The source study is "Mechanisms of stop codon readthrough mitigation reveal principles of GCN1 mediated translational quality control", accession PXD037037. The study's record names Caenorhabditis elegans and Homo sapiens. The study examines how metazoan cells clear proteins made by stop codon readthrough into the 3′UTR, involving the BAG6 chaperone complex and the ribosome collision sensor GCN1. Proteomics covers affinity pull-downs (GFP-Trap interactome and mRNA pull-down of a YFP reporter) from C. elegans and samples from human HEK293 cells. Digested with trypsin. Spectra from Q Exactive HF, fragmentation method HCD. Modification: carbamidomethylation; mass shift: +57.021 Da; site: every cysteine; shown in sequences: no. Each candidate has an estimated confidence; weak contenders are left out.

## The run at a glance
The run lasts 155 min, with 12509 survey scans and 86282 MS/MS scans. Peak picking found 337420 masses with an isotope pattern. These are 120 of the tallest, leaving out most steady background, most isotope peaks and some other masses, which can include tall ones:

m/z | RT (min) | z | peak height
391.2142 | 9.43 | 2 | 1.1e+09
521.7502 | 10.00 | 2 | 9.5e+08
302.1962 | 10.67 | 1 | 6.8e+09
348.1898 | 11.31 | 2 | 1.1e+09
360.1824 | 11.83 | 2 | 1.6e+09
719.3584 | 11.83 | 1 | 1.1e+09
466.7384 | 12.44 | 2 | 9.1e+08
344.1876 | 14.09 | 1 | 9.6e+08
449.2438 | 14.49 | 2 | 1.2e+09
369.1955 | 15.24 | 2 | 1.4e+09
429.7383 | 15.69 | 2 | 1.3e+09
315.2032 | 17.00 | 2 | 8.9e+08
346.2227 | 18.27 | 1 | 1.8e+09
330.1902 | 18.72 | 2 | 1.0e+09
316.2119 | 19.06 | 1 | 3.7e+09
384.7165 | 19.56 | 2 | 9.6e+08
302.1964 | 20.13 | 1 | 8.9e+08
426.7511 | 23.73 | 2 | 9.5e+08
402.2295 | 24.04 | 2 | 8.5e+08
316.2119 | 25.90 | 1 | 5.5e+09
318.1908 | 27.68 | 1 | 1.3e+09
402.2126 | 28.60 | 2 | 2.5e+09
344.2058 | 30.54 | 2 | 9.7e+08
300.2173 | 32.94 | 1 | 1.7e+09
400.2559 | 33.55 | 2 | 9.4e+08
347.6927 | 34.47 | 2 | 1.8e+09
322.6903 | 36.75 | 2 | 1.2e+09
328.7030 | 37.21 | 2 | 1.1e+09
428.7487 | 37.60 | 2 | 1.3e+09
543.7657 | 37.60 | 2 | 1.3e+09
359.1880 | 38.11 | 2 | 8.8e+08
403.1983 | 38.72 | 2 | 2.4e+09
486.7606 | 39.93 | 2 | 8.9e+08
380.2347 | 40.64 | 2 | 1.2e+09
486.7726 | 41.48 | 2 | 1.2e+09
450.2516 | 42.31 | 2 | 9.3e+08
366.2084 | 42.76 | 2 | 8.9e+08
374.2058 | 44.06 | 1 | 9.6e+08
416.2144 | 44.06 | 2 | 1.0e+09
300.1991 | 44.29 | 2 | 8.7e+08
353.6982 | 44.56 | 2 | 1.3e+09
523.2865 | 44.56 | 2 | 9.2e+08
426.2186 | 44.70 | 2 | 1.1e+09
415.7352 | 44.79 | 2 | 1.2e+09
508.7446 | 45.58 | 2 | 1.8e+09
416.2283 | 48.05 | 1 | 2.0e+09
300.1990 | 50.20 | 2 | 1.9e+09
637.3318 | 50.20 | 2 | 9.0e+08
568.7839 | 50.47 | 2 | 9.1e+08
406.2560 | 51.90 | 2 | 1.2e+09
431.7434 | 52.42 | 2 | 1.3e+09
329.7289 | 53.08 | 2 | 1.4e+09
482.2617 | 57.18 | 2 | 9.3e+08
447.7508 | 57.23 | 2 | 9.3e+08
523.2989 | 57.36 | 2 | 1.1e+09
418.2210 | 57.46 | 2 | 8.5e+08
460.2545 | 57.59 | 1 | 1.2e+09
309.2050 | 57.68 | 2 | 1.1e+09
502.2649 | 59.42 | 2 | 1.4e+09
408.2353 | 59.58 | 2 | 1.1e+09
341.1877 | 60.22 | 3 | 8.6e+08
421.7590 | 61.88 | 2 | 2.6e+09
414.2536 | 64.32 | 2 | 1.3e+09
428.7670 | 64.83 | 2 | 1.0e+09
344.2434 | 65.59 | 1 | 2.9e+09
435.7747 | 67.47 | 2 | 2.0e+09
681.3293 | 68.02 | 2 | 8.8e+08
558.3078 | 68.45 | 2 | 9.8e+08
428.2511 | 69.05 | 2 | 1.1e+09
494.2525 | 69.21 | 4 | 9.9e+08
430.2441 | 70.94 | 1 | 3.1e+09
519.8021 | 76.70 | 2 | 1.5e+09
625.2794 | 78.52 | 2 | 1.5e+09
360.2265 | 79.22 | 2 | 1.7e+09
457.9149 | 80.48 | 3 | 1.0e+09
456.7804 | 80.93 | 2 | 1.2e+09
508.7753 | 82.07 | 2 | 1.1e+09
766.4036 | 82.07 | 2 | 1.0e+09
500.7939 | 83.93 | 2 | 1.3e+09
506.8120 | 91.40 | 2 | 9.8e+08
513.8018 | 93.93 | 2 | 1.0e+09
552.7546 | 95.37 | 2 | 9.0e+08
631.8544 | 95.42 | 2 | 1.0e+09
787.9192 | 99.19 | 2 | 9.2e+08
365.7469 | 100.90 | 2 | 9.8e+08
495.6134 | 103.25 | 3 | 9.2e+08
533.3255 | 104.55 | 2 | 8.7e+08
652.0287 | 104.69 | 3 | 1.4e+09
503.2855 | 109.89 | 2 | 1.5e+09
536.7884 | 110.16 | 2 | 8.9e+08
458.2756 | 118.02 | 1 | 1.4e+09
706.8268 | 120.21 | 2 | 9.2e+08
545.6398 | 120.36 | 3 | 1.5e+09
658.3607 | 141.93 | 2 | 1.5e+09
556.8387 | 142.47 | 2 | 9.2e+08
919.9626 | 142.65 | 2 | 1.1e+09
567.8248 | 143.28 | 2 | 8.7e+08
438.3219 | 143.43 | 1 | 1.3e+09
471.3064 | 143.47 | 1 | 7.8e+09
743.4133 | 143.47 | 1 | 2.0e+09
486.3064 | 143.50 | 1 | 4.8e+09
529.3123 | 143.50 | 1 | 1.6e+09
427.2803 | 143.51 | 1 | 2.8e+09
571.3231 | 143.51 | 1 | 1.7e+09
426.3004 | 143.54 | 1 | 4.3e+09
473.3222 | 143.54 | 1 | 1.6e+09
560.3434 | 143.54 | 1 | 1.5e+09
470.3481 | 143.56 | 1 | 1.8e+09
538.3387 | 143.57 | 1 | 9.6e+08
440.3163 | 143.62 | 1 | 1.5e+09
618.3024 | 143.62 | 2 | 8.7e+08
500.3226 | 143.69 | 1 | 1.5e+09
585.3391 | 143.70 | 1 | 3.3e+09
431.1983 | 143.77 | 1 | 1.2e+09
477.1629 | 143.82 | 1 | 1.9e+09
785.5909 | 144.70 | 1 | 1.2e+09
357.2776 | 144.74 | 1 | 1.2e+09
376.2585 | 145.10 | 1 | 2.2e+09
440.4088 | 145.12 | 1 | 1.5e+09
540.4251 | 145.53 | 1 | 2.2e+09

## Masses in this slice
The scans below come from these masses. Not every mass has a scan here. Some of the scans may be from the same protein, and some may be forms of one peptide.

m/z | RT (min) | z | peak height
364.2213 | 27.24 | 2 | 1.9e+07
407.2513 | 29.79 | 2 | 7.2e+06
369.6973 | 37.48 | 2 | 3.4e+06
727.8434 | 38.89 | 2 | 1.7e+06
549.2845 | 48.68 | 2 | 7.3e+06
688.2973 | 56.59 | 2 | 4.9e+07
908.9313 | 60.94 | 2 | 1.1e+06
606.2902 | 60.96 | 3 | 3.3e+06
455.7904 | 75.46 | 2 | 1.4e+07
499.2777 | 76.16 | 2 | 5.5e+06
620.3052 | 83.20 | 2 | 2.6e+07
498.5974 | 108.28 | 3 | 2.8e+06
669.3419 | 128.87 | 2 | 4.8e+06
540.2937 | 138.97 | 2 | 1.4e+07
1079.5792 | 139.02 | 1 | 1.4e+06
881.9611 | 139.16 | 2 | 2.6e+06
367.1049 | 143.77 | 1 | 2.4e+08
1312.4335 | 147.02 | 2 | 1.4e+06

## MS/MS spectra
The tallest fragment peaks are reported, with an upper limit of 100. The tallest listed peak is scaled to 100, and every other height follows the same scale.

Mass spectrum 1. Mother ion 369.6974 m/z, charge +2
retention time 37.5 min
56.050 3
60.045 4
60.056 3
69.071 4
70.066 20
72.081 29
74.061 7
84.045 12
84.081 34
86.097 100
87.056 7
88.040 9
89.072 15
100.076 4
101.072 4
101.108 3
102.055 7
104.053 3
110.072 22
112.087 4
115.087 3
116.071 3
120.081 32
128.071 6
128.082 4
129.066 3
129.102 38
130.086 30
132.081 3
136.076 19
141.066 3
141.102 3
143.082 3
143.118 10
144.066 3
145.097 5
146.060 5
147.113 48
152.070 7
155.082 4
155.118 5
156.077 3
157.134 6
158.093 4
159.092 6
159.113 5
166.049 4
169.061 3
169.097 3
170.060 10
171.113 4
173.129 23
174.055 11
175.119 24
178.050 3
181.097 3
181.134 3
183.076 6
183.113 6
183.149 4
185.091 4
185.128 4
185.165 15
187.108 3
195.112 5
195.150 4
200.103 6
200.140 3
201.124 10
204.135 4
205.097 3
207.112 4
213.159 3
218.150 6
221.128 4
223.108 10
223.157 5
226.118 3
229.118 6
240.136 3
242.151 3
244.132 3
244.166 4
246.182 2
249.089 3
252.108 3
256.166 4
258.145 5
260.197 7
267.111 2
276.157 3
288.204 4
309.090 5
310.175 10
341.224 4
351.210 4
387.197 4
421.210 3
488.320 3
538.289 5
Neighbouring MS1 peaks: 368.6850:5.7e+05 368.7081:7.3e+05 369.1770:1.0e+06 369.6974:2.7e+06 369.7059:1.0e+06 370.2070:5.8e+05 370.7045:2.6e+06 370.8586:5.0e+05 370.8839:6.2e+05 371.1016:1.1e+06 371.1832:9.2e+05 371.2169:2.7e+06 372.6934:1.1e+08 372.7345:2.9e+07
Candidates, best first: no peptide assigned

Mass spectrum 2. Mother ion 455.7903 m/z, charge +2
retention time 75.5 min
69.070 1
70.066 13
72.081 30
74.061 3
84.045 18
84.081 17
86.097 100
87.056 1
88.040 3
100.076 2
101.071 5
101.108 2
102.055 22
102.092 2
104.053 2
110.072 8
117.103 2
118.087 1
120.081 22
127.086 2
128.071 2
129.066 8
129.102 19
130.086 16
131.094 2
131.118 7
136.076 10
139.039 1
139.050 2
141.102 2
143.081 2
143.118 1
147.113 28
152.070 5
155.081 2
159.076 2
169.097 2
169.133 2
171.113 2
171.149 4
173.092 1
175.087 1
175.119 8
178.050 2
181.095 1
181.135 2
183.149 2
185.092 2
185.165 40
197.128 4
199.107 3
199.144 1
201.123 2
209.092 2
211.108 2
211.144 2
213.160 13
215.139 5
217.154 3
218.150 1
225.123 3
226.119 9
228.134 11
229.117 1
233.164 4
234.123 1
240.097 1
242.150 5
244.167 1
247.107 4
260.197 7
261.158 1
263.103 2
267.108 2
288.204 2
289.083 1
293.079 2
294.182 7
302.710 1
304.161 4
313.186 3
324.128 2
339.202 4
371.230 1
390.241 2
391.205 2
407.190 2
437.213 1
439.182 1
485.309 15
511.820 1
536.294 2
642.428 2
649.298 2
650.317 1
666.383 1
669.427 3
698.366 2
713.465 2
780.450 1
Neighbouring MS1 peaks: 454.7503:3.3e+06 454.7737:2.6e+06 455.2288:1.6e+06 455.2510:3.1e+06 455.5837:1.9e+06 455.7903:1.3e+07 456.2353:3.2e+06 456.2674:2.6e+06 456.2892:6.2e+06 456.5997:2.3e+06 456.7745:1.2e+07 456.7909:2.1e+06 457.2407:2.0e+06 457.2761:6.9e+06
Candidates, best first:
* IQAIPQIK (0.90)
Source protein: Probable glutathione S-transferase 5 (gst-5, Q09596)
Peak assignments: 86.097: immonium L/I, 147.113: y1, 129.102: y1-H2O, 84.045: immonium Q-NH3, 84.081: immonium K-NH3, 130.086: y1-NH3, 485.309: y4, 70.066: immonium P, 260.197: y2, 242.150: b2, 101.071: immonium Q, 339.202: int(IPQ), 225.123: b2-NH3, 313.186: b3, 669.427: y6, 101.108: immonium K, 371.230: y3-NH3

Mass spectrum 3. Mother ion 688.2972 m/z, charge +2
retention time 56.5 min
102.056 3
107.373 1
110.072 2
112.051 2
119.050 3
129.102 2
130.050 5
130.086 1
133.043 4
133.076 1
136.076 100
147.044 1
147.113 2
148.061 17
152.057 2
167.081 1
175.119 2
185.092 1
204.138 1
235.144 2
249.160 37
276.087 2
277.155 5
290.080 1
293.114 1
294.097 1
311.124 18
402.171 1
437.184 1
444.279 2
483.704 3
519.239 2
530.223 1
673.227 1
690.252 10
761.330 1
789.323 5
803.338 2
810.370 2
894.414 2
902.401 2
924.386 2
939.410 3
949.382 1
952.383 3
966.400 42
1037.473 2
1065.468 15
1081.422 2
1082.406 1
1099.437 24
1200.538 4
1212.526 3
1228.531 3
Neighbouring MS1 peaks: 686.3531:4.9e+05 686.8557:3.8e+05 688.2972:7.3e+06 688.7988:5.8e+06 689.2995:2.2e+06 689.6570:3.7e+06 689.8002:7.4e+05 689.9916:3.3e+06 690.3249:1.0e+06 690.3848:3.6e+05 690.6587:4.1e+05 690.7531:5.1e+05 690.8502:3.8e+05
Candidates, best first:
* YICEREDVYE (0.99)
Source protein: Acyl carrier protein (ndab-2, Q20122)
Peak assignments: 136.076: immonium Y, 966.400: b7, 249.160: a2, 1099.437: y8, 311.124: y2, 148.061: y1, 1065.468: b8, 277.155: b2, 130.050: y1-H2O, 1200.538: a9, 133.043: immonium C(cam), 102.056: immonium E, 483.704: b7 2+, 939.410: y7, 1212.526: y9, 1228.531: b9, 1037.473: a8, 810.370: y6, 1081.422: y8-H2O, 1082.406: y8-NH3, 530.223: int(ERED), 290.080: int(CE), 949.382: b7-NH3, 293.114: y2-H2O, 437.184: b3

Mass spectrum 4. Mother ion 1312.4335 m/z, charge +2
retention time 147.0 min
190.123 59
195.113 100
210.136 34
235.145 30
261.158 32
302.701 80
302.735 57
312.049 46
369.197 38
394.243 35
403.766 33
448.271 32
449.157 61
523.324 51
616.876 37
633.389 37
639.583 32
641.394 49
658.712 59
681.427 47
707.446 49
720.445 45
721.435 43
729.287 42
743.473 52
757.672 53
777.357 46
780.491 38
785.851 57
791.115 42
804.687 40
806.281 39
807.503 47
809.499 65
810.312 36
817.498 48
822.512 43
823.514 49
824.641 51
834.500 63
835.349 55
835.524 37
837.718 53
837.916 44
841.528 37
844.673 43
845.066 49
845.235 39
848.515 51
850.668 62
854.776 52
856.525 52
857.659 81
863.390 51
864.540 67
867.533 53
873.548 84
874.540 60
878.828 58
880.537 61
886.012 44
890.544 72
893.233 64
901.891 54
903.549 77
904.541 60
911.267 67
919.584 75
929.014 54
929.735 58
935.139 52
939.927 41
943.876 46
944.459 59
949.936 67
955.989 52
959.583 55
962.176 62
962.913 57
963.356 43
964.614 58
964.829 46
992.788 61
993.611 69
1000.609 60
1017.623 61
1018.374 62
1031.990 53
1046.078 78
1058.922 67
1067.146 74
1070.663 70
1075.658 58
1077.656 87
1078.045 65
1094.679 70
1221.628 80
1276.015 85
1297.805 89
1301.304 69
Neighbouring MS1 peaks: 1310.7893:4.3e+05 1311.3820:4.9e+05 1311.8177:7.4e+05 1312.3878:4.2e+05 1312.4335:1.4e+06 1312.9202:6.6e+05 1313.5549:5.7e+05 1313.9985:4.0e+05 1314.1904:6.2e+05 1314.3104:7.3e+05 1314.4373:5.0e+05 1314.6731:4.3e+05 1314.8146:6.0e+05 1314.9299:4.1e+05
Candidates, best first: unassigned

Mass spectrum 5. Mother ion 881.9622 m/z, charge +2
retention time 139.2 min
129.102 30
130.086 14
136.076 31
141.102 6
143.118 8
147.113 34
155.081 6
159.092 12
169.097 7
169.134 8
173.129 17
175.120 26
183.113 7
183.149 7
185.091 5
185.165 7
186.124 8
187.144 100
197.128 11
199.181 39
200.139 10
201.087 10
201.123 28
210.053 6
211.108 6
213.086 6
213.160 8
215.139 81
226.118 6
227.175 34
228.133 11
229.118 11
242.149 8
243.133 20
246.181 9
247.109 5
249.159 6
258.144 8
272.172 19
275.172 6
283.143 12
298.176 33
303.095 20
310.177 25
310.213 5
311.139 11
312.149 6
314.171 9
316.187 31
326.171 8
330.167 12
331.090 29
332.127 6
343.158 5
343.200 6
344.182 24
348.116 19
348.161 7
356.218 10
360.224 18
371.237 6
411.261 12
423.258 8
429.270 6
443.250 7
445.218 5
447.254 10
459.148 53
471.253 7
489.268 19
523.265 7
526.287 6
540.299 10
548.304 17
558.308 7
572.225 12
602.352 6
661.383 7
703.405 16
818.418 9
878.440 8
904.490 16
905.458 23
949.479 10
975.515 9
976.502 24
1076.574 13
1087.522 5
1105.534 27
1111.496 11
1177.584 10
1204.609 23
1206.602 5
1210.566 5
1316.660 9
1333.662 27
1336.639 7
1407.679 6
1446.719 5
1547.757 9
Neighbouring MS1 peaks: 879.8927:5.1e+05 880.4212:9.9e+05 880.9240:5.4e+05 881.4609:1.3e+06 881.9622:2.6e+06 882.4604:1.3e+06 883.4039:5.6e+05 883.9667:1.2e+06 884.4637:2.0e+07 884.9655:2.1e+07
Candidates, best first:
* LLEAMETAGWITTAQK (0.98)
Source protein: Pseudouridylate synthase 1 homolog (pus-1, Q9XXN0)
Peak assignments: 199.181: a2, 147.113: y1, 227.175: b2, 129.102: y1-H2O, 548.304: y5, 904.490: y8, 130.086: y1-NH3, 1076.574: y10, 159.092: immonium W, 356.218: b3, 447.254: y4, 975.515: y9, 1316.660: b12, 258.144: y2-NH3, 661.383: y6, 1336.639: y12, 275.172: y2, 1407.679: y13
Likely also present: TITLEVEASDTIENVK (2+, m/z 881.46): 215.139: b2, 246.181: y2, 316.187: b3, 360.224: y3, 429.270: b4, 489.268: y4, 602.352: y5, 905.458: y8, 1105.534: y10, 1204.609: y11

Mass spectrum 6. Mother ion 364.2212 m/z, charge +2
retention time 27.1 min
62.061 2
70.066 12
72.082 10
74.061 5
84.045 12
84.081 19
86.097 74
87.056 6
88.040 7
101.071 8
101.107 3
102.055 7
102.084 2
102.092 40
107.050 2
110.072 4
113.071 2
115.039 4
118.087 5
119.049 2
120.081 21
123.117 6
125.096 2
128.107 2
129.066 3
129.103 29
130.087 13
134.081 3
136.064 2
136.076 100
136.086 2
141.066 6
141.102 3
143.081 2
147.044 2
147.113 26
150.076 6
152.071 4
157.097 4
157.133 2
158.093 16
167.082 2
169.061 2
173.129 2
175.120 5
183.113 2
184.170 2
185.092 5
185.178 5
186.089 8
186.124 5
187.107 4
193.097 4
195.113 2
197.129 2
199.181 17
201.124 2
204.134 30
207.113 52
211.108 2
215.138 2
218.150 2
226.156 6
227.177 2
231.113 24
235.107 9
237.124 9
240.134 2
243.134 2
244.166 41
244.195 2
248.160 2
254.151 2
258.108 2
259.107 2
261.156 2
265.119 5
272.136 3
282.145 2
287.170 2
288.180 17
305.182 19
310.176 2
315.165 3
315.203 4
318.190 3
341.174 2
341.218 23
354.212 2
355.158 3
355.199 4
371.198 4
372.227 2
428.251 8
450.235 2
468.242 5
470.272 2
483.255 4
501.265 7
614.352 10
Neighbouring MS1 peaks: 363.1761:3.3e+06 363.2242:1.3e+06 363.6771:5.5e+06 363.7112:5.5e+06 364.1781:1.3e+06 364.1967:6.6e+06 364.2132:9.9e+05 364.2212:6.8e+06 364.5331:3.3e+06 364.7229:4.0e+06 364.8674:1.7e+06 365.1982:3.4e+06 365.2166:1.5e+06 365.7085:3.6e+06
Candidates, best first: none found

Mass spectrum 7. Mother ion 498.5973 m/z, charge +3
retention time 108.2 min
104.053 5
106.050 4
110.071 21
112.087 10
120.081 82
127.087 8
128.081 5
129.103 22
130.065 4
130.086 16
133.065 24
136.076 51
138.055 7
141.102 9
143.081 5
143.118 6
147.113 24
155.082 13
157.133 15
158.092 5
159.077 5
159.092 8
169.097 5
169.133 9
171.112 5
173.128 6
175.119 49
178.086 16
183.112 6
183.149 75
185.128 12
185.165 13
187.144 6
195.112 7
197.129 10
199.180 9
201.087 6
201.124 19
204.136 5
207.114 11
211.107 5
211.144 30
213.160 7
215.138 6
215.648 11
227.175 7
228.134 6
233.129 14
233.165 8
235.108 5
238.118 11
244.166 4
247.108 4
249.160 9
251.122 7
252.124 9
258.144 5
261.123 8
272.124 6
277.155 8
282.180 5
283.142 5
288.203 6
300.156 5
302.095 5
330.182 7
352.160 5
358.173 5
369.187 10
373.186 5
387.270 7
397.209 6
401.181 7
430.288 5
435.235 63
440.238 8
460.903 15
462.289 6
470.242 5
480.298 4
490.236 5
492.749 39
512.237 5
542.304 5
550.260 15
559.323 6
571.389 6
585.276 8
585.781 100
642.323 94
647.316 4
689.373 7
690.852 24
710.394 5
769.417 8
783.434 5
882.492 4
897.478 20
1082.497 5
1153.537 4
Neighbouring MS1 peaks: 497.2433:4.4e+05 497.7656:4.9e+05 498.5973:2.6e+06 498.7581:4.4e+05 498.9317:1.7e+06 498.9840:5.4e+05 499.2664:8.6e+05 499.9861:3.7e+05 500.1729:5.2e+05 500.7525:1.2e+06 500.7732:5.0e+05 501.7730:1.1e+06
Candidates, best first:
* LPLADDYFEVRR (0.99)
Source protein: Histidine ammonia-lyase (haly-1, Q20502)
Peak assignments: 585.781: y9 2+, 642.323: y10 2+, 120.081: immonium F, 183.149: a2, 435.235: y6 2+, 136.076: immonium Y, 175.119: y1, 492.749: y7 2+, 211.144: b2, 690.852: y11 2+, 460.903: y11 3+, 550.260: y8 2+, 157.133: int(LA-CO), 185.128: int(LA), 215.648: y3 2+, 112.087: immonium R-NH3, 689.373: y5-NH3, 397.209: int(PLAD), 1082.497: y8-NH3, 512.237: int(PLADD), 542.304: y4-NH3, 158.092: y1-NH3, 300.156: int(LAD), 282.180: int(PLA), 430.288: y3, 1153.537: y9-NH3

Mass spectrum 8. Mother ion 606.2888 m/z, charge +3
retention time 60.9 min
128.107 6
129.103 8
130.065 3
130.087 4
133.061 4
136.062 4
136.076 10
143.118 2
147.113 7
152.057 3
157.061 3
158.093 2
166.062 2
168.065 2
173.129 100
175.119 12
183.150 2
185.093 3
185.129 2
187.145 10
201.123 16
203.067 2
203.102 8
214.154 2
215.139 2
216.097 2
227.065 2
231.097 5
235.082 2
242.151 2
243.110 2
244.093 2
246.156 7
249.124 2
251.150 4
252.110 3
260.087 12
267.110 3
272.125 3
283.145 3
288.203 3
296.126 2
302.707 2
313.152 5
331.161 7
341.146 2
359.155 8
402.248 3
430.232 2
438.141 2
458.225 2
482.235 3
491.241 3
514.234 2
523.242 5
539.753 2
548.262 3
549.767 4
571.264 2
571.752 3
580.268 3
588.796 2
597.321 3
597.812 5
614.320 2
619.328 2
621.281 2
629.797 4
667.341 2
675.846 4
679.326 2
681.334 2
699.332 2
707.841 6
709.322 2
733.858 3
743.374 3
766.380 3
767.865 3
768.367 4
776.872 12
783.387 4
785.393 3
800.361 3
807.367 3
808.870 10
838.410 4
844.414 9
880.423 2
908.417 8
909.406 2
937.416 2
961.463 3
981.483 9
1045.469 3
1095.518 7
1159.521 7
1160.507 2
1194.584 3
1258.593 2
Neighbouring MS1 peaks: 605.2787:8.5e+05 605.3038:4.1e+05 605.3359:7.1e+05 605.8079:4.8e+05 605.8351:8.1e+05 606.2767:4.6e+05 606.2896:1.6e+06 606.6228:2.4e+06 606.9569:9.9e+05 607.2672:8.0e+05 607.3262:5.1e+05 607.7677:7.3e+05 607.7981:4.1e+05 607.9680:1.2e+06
Candidates, best first:
* SISDGVVNHTEM[Oxidation]ENLR (0.99)
Source protein: Stromal interaction molecule 1 (stim-1, G5EF60)
Peak assignments: 173.129: a2, 201.123: b2, 260.087: int(SDG), 776.872: y14-CH4SO 2+, 175.119: y1, 808.870: y14 2+, 981.483: y8-CH4SO, 844.414: y7-CH4SO, 359.155: int(SDGV), 203.102: int(TE-CO), 908.417: y7, 1159.521: y9, 1095.518: y9-CH4SO, 707.841: y12 2+, 231.097: int(TE), 523.242: y8 2+, 675.846: y12-CH4SO 2+, 629.797: y10 2+, 580.268: y9 2+, 800.361: y14-NH3 2+, 807.367: y6, 1194.584: y10-CH4SO, 1045.469: y8, 743.374: y6-CH4SO, 288.203: y2, 402.248: y3, 272.125: int(DGV), 491.241: y8-CH4SO 2+, 571.752: y9-NH3 2+, 252.110: int(NH), 548.262: y9-CH4SO 2+, 244.093: int(EN), 679.326: y11 2+, 158.093: y1-NH3, 216.097: int(EN-CO), 621.281: y10-NH3 2+, 699.332: y12-NH3 2+, 571.264: y9-H2O 2+, 514.234: y8-H2O 2+, 203.067: int(SD), 1258.593: y10

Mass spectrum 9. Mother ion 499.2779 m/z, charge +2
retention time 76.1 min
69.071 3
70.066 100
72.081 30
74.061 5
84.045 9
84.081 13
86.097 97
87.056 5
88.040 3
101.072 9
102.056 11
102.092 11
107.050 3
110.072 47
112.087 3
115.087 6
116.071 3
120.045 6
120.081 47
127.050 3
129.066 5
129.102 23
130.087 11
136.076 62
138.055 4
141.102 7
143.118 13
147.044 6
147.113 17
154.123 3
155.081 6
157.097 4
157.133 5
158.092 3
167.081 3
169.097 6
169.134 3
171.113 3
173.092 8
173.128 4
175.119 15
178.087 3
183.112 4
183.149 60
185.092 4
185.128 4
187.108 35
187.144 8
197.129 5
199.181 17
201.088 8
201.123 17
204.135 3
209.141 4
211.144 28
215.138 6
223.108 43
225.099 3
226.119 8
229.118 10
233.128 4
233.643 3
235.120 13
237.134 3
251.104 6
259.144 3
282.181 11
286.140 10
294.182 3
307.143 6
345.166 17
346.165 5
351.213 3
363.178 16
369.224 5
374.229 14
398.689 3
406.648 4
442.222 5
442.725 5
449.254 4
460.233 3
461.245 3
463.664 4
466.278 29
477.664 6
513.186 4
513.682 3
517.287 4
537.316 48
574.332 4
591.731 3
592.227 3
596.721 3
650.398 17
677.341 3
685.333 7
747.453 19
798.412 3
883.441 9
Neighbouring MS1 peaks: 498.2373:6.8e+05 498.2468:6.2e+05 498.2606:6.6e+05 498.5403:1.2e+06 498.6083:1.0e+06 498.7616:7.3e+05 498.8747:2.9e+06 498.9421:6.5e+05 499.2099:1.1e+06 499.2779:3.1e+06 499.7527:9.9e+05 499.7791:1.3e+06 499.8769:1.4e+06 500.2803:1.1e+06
Candidates, best first:
* SYPIAPPRP (0.99)
Source protein: Small ribosomal subunit protein bS6m (mrps-6, O61791)
Peak assignments: 70.066: immonium P, 86.097: immonium L/I, 136.076: immonium Y, 537.316: y5, 223.108: a2, 466.278: y4, 747.453: y7, 650.398: y6, 374.229: y7 2+, 282.181: int(PIA), 251.104: b2, 369.224: y3, 449.254: y4-NH3, 461.245: b4, 233.643: y4 2+, 116.071: y1, 351.213: y3-H2O, 112.087: immonium R-NH3

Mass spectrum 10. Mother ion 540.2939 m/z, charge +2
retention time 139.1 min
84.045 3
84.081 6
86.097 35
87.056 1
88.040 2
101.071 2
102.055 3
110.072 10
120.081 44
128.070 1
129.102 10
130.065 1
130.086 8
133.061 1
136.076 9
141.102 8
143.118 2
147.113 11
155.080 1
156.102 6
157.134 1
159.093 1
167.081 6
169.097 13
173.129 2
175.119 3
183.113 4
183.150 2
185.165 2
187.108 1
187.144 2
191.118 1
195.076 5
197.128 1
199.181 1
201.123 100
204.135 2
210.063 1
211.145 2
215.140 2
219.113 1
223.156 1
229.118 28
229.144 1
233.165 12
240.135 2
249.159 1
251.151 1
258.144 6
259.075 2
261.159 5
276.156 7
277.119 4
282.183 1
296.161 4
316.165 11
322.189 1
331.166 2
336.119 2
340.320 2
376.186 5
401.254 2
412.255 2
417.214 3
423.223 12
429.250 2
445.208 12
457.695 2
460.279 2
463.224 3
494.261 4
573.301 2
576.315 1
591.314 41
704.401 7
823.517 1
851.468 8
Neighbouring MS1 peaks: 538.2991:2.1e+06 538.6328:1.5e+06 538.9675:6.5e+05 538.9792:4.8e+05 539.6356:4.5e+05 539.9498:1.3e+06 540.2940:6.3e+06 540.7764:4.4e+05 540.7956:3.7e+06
Candidates, best first:
* DIFLPAFEK (0.99)
Source protein: Probable glutathione S-transferase 5 (gst-5, Q09596)
Peak assignments: 201.123: a2, 120.081: immonium F, 591.314: y5, 86.097: immonium L/I, 229.118: b2, 169.097: int(PA), 423.223: y3, 233.165: int(IF-CO), 445.208: int(PAFE), 147.113: y1, 316.165: int(PAF), 129.102: y1-H2O, 141.102: int(PA-CO), 851.468: y7, 130.086: y1-NH3, 276.156: y2, 704.401: y6, 84.081: immonium K-NH3, 258.144: y2-H2O, 376.186: b3, 261.159: int(IF), 494.261: y4, 296.161: y5 2+, 277.119: int(FE), 102.055: immonium E, 84.045: immonium E-H2O, 88.040: a1, 429.250: int(FLPA), 211.145: int(LP), 573.301: y5-H2O, 183.150: int(LP-CO), 219.113: int(AF), 282.183: int(LPA), 191.118: int(AF-CO)

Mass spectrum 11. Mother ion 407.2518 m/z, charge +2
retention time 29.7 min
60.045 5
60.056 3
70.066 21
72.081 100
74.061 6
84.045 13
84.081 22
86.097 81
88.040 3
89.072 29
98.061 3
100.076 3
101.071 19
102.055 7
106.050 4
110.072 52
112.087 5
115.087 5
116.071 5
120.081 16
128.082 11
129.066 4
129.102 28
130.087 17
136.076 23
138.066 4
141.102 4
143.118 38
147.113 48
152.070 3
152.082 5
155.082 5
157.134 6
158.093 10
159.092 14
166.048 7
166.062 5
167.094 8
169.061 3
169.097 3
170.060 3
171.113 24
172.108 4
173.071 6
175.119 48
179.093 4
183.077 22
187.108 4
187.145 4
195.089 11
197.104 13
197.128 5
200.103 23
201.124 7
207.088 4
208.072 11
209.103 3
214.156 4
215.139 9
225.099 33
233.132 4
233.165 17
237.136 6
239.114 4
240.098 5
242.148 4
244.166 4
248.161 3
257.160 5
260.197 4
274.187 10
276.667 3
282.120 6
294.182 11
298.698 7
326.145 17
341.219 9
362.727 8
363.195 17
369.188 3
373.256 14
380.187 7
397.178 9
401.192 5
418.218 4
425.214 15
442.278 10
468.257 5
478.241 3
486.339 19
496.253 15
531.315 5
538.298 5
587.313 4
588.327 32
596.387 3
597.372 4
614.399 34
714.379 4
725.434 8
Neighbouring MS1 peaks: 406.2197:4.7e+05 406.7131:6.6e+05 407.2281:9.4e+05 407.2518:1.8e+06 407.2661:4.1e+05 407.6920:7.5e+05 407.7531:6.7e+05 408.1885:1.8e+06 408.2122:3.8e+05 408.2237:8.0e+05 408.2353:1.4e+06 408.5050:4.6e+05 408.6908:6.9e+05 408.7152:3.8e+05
Candidates, best first:
* AQQIVVR (0.98)
Source protein: BZIP domain-containing protein (gei-4, H2L0F6)
Peak assignments: 72.081: immonium V, 86.097: immonium L/I, 175.119: y1, 614.399: y5, 200.103: b2, 183.077: b2-NH3, 486.339: y4, 101.071: immonium Q, 373.256: y3, 84.045: immonium Q-NH3, 158.093: y1-NH3, 274.187: y2, 341.219: int(QIV), 725.434: y6-NH3, 257.160: y2-NH3, 112.087: immonium R-NH3, 172.108: a2, 597.372: y5-NH3

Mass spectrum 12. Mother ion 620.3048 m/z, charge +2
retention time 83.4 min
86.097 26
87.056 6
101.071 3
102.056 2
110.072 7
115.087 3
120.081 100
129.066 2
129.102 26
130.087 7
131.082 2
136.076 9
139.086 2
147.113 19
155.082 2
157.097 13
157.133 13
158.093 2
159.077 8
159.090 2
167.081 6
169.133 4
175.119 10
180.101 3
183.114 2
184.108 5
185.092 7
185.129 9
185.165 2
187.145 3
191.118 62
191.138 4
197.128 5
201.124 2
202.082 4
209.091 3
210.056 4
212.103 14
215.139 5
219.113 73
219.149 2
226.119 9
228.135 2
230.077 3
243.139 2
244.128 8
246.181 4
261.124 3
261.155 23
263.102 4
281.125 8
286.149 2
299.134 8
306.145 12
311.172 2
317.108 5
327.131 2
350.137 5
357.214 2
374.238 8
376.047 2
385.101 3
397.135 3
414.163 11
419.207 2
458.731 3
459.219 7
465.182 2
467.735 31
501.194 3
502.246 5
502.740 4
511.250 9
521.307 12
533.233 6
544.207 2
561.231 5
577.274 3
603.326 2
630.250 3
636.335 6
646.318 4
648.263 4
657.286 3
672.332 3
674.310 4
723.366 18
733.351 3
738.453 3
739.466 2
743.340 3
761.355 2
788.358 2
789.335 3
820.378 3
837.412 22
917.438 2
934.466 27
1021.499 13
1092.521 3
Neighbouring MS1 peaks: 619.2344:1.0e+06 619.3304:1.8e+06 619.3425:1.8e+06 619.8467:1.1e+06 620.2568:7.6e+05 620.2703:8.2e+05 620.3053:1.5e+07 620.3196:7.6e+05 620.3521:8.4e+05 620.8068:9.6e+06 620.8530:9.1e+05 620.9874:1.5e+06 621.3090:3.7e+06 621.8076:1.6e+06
Candidates, best first:
* FASPNSDFLNK (0.99)
Source protein: Stromal interaction molecule 1 (stim-1, G5EF60)
Peak assignments: 120.081: immonium F, 219.113: b2, 191.118: a2, 467.735: y8 2+, 934.466: y8, 86.097: immonium L/I, 129.102: y1-H2O, 261.155: y2, 837.412: y7, 147.113: y1, 723.366: y6, 212.103: int(PN), 157.097: int(SP-CO), 1021.499: y9, 521.307: y4, 306.145: b3, 414.163: int(PNSD), 511.250: y9 2+, 374.238: y3, 244.128: y2-NH3, 299.134: int(SPN), 159.077: int(AS), 281.125: int(SPN-H2O), 459.219: y8-NH3 2+, 130.087: y1-NH3, 185.092: int(SP), 87.056: immonium N, 636.335: y5, 167.081: int(SP-H2O), 317.108: int(NSD), 561.231: int(PNSDF), 502.246: y9-H2O 2+, 350.137: int(SDF), 184.108: int(PN-CO), 202.082: int(NS), 674.310: int(PNSDFL), 263.102: int(DF), 502.740: y9-NH3 2+, 458.731: y8-H2O 2+, 820.378: y7-NH3, 1092.521: y10, 917.438: y8-NH3, 357.214: y3-NH3, 131.082: int(AS-CO), 419.207: y7 2+, 228.135: int(LN)

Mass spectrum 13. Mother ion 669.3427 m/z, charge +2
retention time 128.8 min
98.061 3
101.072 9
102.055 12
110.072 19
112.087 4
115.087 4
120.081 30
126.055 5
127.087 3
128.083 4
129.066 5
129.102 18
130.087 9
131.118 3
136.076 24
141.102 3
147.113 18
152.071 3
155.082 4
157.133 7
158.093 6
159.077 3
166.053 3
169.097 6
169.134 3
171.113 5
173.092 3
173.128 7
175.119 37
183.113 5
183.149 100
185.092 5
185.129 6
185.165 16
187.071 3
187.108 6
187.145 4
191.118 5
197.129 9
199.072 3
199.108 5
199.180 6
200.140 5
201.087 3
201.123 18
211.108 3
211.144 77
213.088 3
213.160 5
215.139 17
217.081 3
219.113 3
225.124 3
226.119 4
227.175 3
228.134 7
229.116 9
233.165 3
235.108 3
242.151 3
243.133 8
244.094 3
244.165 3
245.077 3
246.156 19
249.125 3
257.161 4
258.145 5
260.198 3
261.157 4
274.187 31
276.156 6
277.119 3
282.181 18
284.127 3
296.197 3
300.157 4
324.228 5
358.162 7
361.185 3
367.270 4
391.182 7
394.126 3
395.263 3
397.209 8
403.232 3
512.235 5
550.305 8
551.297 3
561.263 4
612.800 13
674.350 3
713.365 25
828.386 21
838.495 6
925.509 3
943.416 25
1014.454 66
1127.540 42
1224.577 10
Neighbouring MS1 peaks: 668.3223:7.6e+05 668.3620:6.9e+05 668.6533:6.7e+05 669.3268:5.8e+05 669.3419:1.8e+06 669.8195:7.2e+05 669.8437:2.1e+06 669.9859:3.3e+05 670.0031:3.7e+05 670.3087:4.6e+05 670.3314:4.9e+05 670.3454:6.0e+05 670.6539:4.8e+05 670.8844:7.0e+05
Against scan 7, the neutral mass is about 156.10 Da lighter. The peaks in common include scan 7's b2 and y1. Shifted by that mass, divided by the ion's charge: scan 7's y3 to 274.187 (y2 here), y11 2+ to 612.800 (y10 2+ here).
Candidates, best first:
* LPLADDYFEVR (0.99)
Source protein: Histidine ammonia-lyase (haly-1, Q20502)
Peak assignments: 183.149: a2, 211.144: b2, 1014.454: y8, 1127.540: y9, 175.119: y1, 274.187: y2, 120.081: immonium F, 943.416: y7, 713.365: y5, 136.076: immonium Y, 828.386: y6, 282.181: int(PLA), 612.800: y10 2+, 102.055: immonium E, 397.209: int(PLAD), 550.305: y4, 157.133: int(LA-CO), 185.129: int(LA), 158.093: y1-NH3, 512.235: int(PLADD), 324.228: b3, 112.087: immonium R-NH3, 257.161: y2-NH3, 300.157: int(LAD), 367.270: a4, 395.263: b4, 394.126: int(DDY), 277.119: int(FE), 403.232: y3, 159.077: int(AD-CO), 249.125: int(FE-CO), 187.071: int(AD)

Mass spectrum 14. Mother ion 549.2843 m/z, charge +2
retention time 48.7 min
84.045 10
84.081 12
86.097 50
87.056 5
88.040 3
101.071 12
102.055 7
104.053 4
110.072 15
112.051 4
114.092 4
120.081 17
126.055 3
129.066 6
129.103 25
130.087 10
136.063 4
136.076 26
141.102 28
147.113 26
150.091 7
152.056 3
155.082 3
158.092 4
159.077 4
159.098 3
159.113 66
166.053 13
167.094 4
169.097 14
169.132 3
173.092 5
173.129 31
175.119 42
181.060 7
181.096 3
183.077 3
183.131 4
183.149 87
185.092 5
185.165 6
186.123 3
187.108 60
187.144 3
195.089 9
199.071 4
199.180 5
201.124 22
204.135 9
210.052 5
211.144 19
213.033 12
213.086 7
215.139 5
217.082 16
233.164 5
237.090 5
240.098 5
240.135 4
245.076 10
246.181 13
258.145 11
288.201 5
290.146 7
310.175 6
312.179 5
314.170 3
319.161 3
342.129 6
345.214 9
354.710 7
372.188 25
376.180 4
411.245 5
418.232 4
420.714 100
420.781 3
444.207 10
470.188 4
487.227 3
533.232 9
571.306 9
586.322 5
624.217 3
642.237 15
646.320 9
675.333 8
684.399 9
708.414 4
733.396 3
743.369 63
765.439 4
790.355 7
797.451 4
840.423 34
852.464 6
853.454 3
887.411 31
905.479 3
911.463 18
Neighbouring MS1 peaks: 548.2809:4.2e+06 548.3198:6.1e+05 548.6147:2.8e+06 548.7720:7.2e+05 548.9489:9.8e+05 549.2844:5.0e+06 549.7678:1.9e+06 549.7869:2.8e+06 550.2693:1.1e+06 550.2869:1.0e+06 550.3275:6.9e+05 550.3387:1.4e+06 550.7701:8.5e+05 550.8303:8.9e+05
Candidates, best first:
* SVAPPLNEDR (0.99)
Source protein: Histidine ammonia-lyase (haly-1, Q20502)
Peak assignments: 420.714: y7 2+, 183.149: int(PL-CO), 159.113: a2, 743.369: y6, 187.108: b2, 86.097: immonium L/I, 175.119: y1, 840.423: y7, 372.188: y6 2+, 211.144: int(PL), 911.463: y8, 217.082: int(ED-CO), 169.097: b2-H2O, 258.145: b3, 84.045: immonium E-H2O, 245.076: int(ED), 646.320: y5, 533.232: y4, 102.055: immonium E, 290.146: y2, 87.056: immonium N, 158.092: y1-NH3, 240.135: b3-H2O, 88.040: immonium D

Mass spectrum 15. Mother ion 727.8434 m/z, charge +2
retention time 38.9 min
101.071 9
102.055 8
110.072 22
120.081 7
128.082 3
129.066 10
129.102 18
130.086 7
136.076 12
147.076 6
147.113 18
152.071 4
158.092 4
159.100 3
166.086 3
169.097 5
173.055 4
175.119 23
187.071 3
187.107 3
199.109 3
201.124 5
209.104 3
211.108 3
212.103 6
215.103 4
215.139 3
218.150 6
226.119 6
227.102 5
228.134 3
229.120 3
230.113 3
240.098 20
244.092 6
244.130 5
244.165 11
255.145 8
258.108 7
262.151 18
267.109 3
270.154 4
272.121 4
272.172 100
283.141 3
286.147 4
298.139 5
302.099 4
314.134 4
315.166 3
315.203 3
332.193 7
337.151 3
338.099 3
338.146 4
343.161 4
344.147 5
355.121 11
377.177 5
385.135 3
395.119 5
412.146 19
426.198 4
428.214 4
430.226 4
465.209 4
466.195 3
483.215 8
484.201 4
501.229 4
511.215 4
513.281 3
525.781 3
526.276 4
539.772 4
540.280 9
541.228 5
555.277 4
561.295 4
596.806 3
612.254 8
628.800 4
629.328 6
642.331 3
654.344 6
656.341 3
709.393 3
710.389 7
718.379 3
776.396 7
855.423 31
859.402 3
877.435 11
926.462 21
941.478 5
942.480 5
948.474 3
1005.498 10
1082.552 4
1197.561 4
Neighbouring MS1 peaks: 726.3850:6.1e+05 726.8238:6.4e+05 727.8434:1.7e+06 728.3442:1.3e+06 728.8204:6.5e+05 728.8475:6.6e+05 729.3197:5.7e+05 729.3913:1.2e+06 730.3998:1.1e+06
Candidates, best first:
* EQDGVAPEAQDAPK (0.99)
Source protein: Pseudouridylate synthase 1 homolog (pus-1, Q9XXN0)
Peak assignments: 855.423: y8, 926.462: y9, 240.098: b2-H2O, 412.146: b4-H2O, 129.102: y1-H2O, 147.113: y1, 244.165: y2, 355.121: b3-H2O, 540.280: y5-H2O, 101.071: immonium Q, 102.055: a1, 130.086: y1-NH3, 258.108: b2, 629.328: y6, 541.228: int(PEAQD), 298.139: int(APE), 511.215: b5-H2O, 1197.561: y12, 428.214: y8 2+, 1082.552: y11, 343.161: int(DGVA), 426.198: int(PEAQ), 430.226: y4, 272.121: int(DGV), 315.203: y3, 228.134: int(GVA), 230.113: a2

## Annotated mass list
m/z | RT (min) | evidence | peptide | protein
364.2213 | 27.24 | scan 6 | no label | -
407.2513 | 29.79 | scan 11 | AQQIVVR | gei-4
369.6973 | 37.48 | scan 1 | no label | -
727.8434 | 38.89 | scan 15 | EQDGVAPEAQDAPK | pus-1
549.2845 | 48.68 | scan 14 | SVAPPLNEDR | haly-1
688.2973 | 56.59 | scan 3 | YICEREDVYE | ndab-2
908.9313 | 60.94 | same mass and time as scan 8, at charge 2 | SISDGVVNHTEM[Oxidation]ENLR | stim-1
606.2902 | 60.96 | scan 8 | SISDGVVNHTEM[Oxidation]ENLR | stim-1
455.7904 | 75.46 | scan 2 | IQAIPQIK | gst-5
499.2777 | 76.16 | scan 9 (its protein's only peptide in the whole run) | SYPIAPPRP | mrps-6 (rests on one peptide)
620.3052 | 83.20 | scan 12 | FASPNSDFLNK | stim-1
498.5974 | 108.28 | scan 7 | LPLADDYFEVRR | haly-1
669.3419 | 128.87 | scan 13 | LPLADDYFEVR | haly-1
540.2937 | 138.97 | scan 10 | DIFLPAFEK | gst-5
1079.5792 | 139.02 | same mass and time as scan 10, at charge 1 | DIFLPAFEK | gst-5
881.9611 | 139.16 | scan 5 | LLEAMETAGWITTAQK | pus-1
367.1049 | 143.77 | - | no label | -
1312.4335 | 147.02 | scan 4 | no label | -

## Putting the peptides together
- Scans 2 and 10: 2 peptides of Probable glutathione S-transferase 5 (gst-5, Q09596). These scans cover residues 125-133 and 189-196 of its 207 residues.
- Scans 5 and 15: 2 peptides of Pseudouridylate synthase 1 homolog (pus-1, Q9XXN0). These scans cover residues 62-77 and 383-396 of its 415 residues.
- Scans 7, 13 and 14: 3 peptides of Histidine ammonia-lyase (haly-1, Q20502). These scans cover residues 40-51 and 601-610 of its 677 residues.
- Scans 8 and 12: 2 peptides of Stromal interaction molecule 1 (stim-1, G5EF60). These scans cover residues 148-158 and 252-267 of its 530 residues.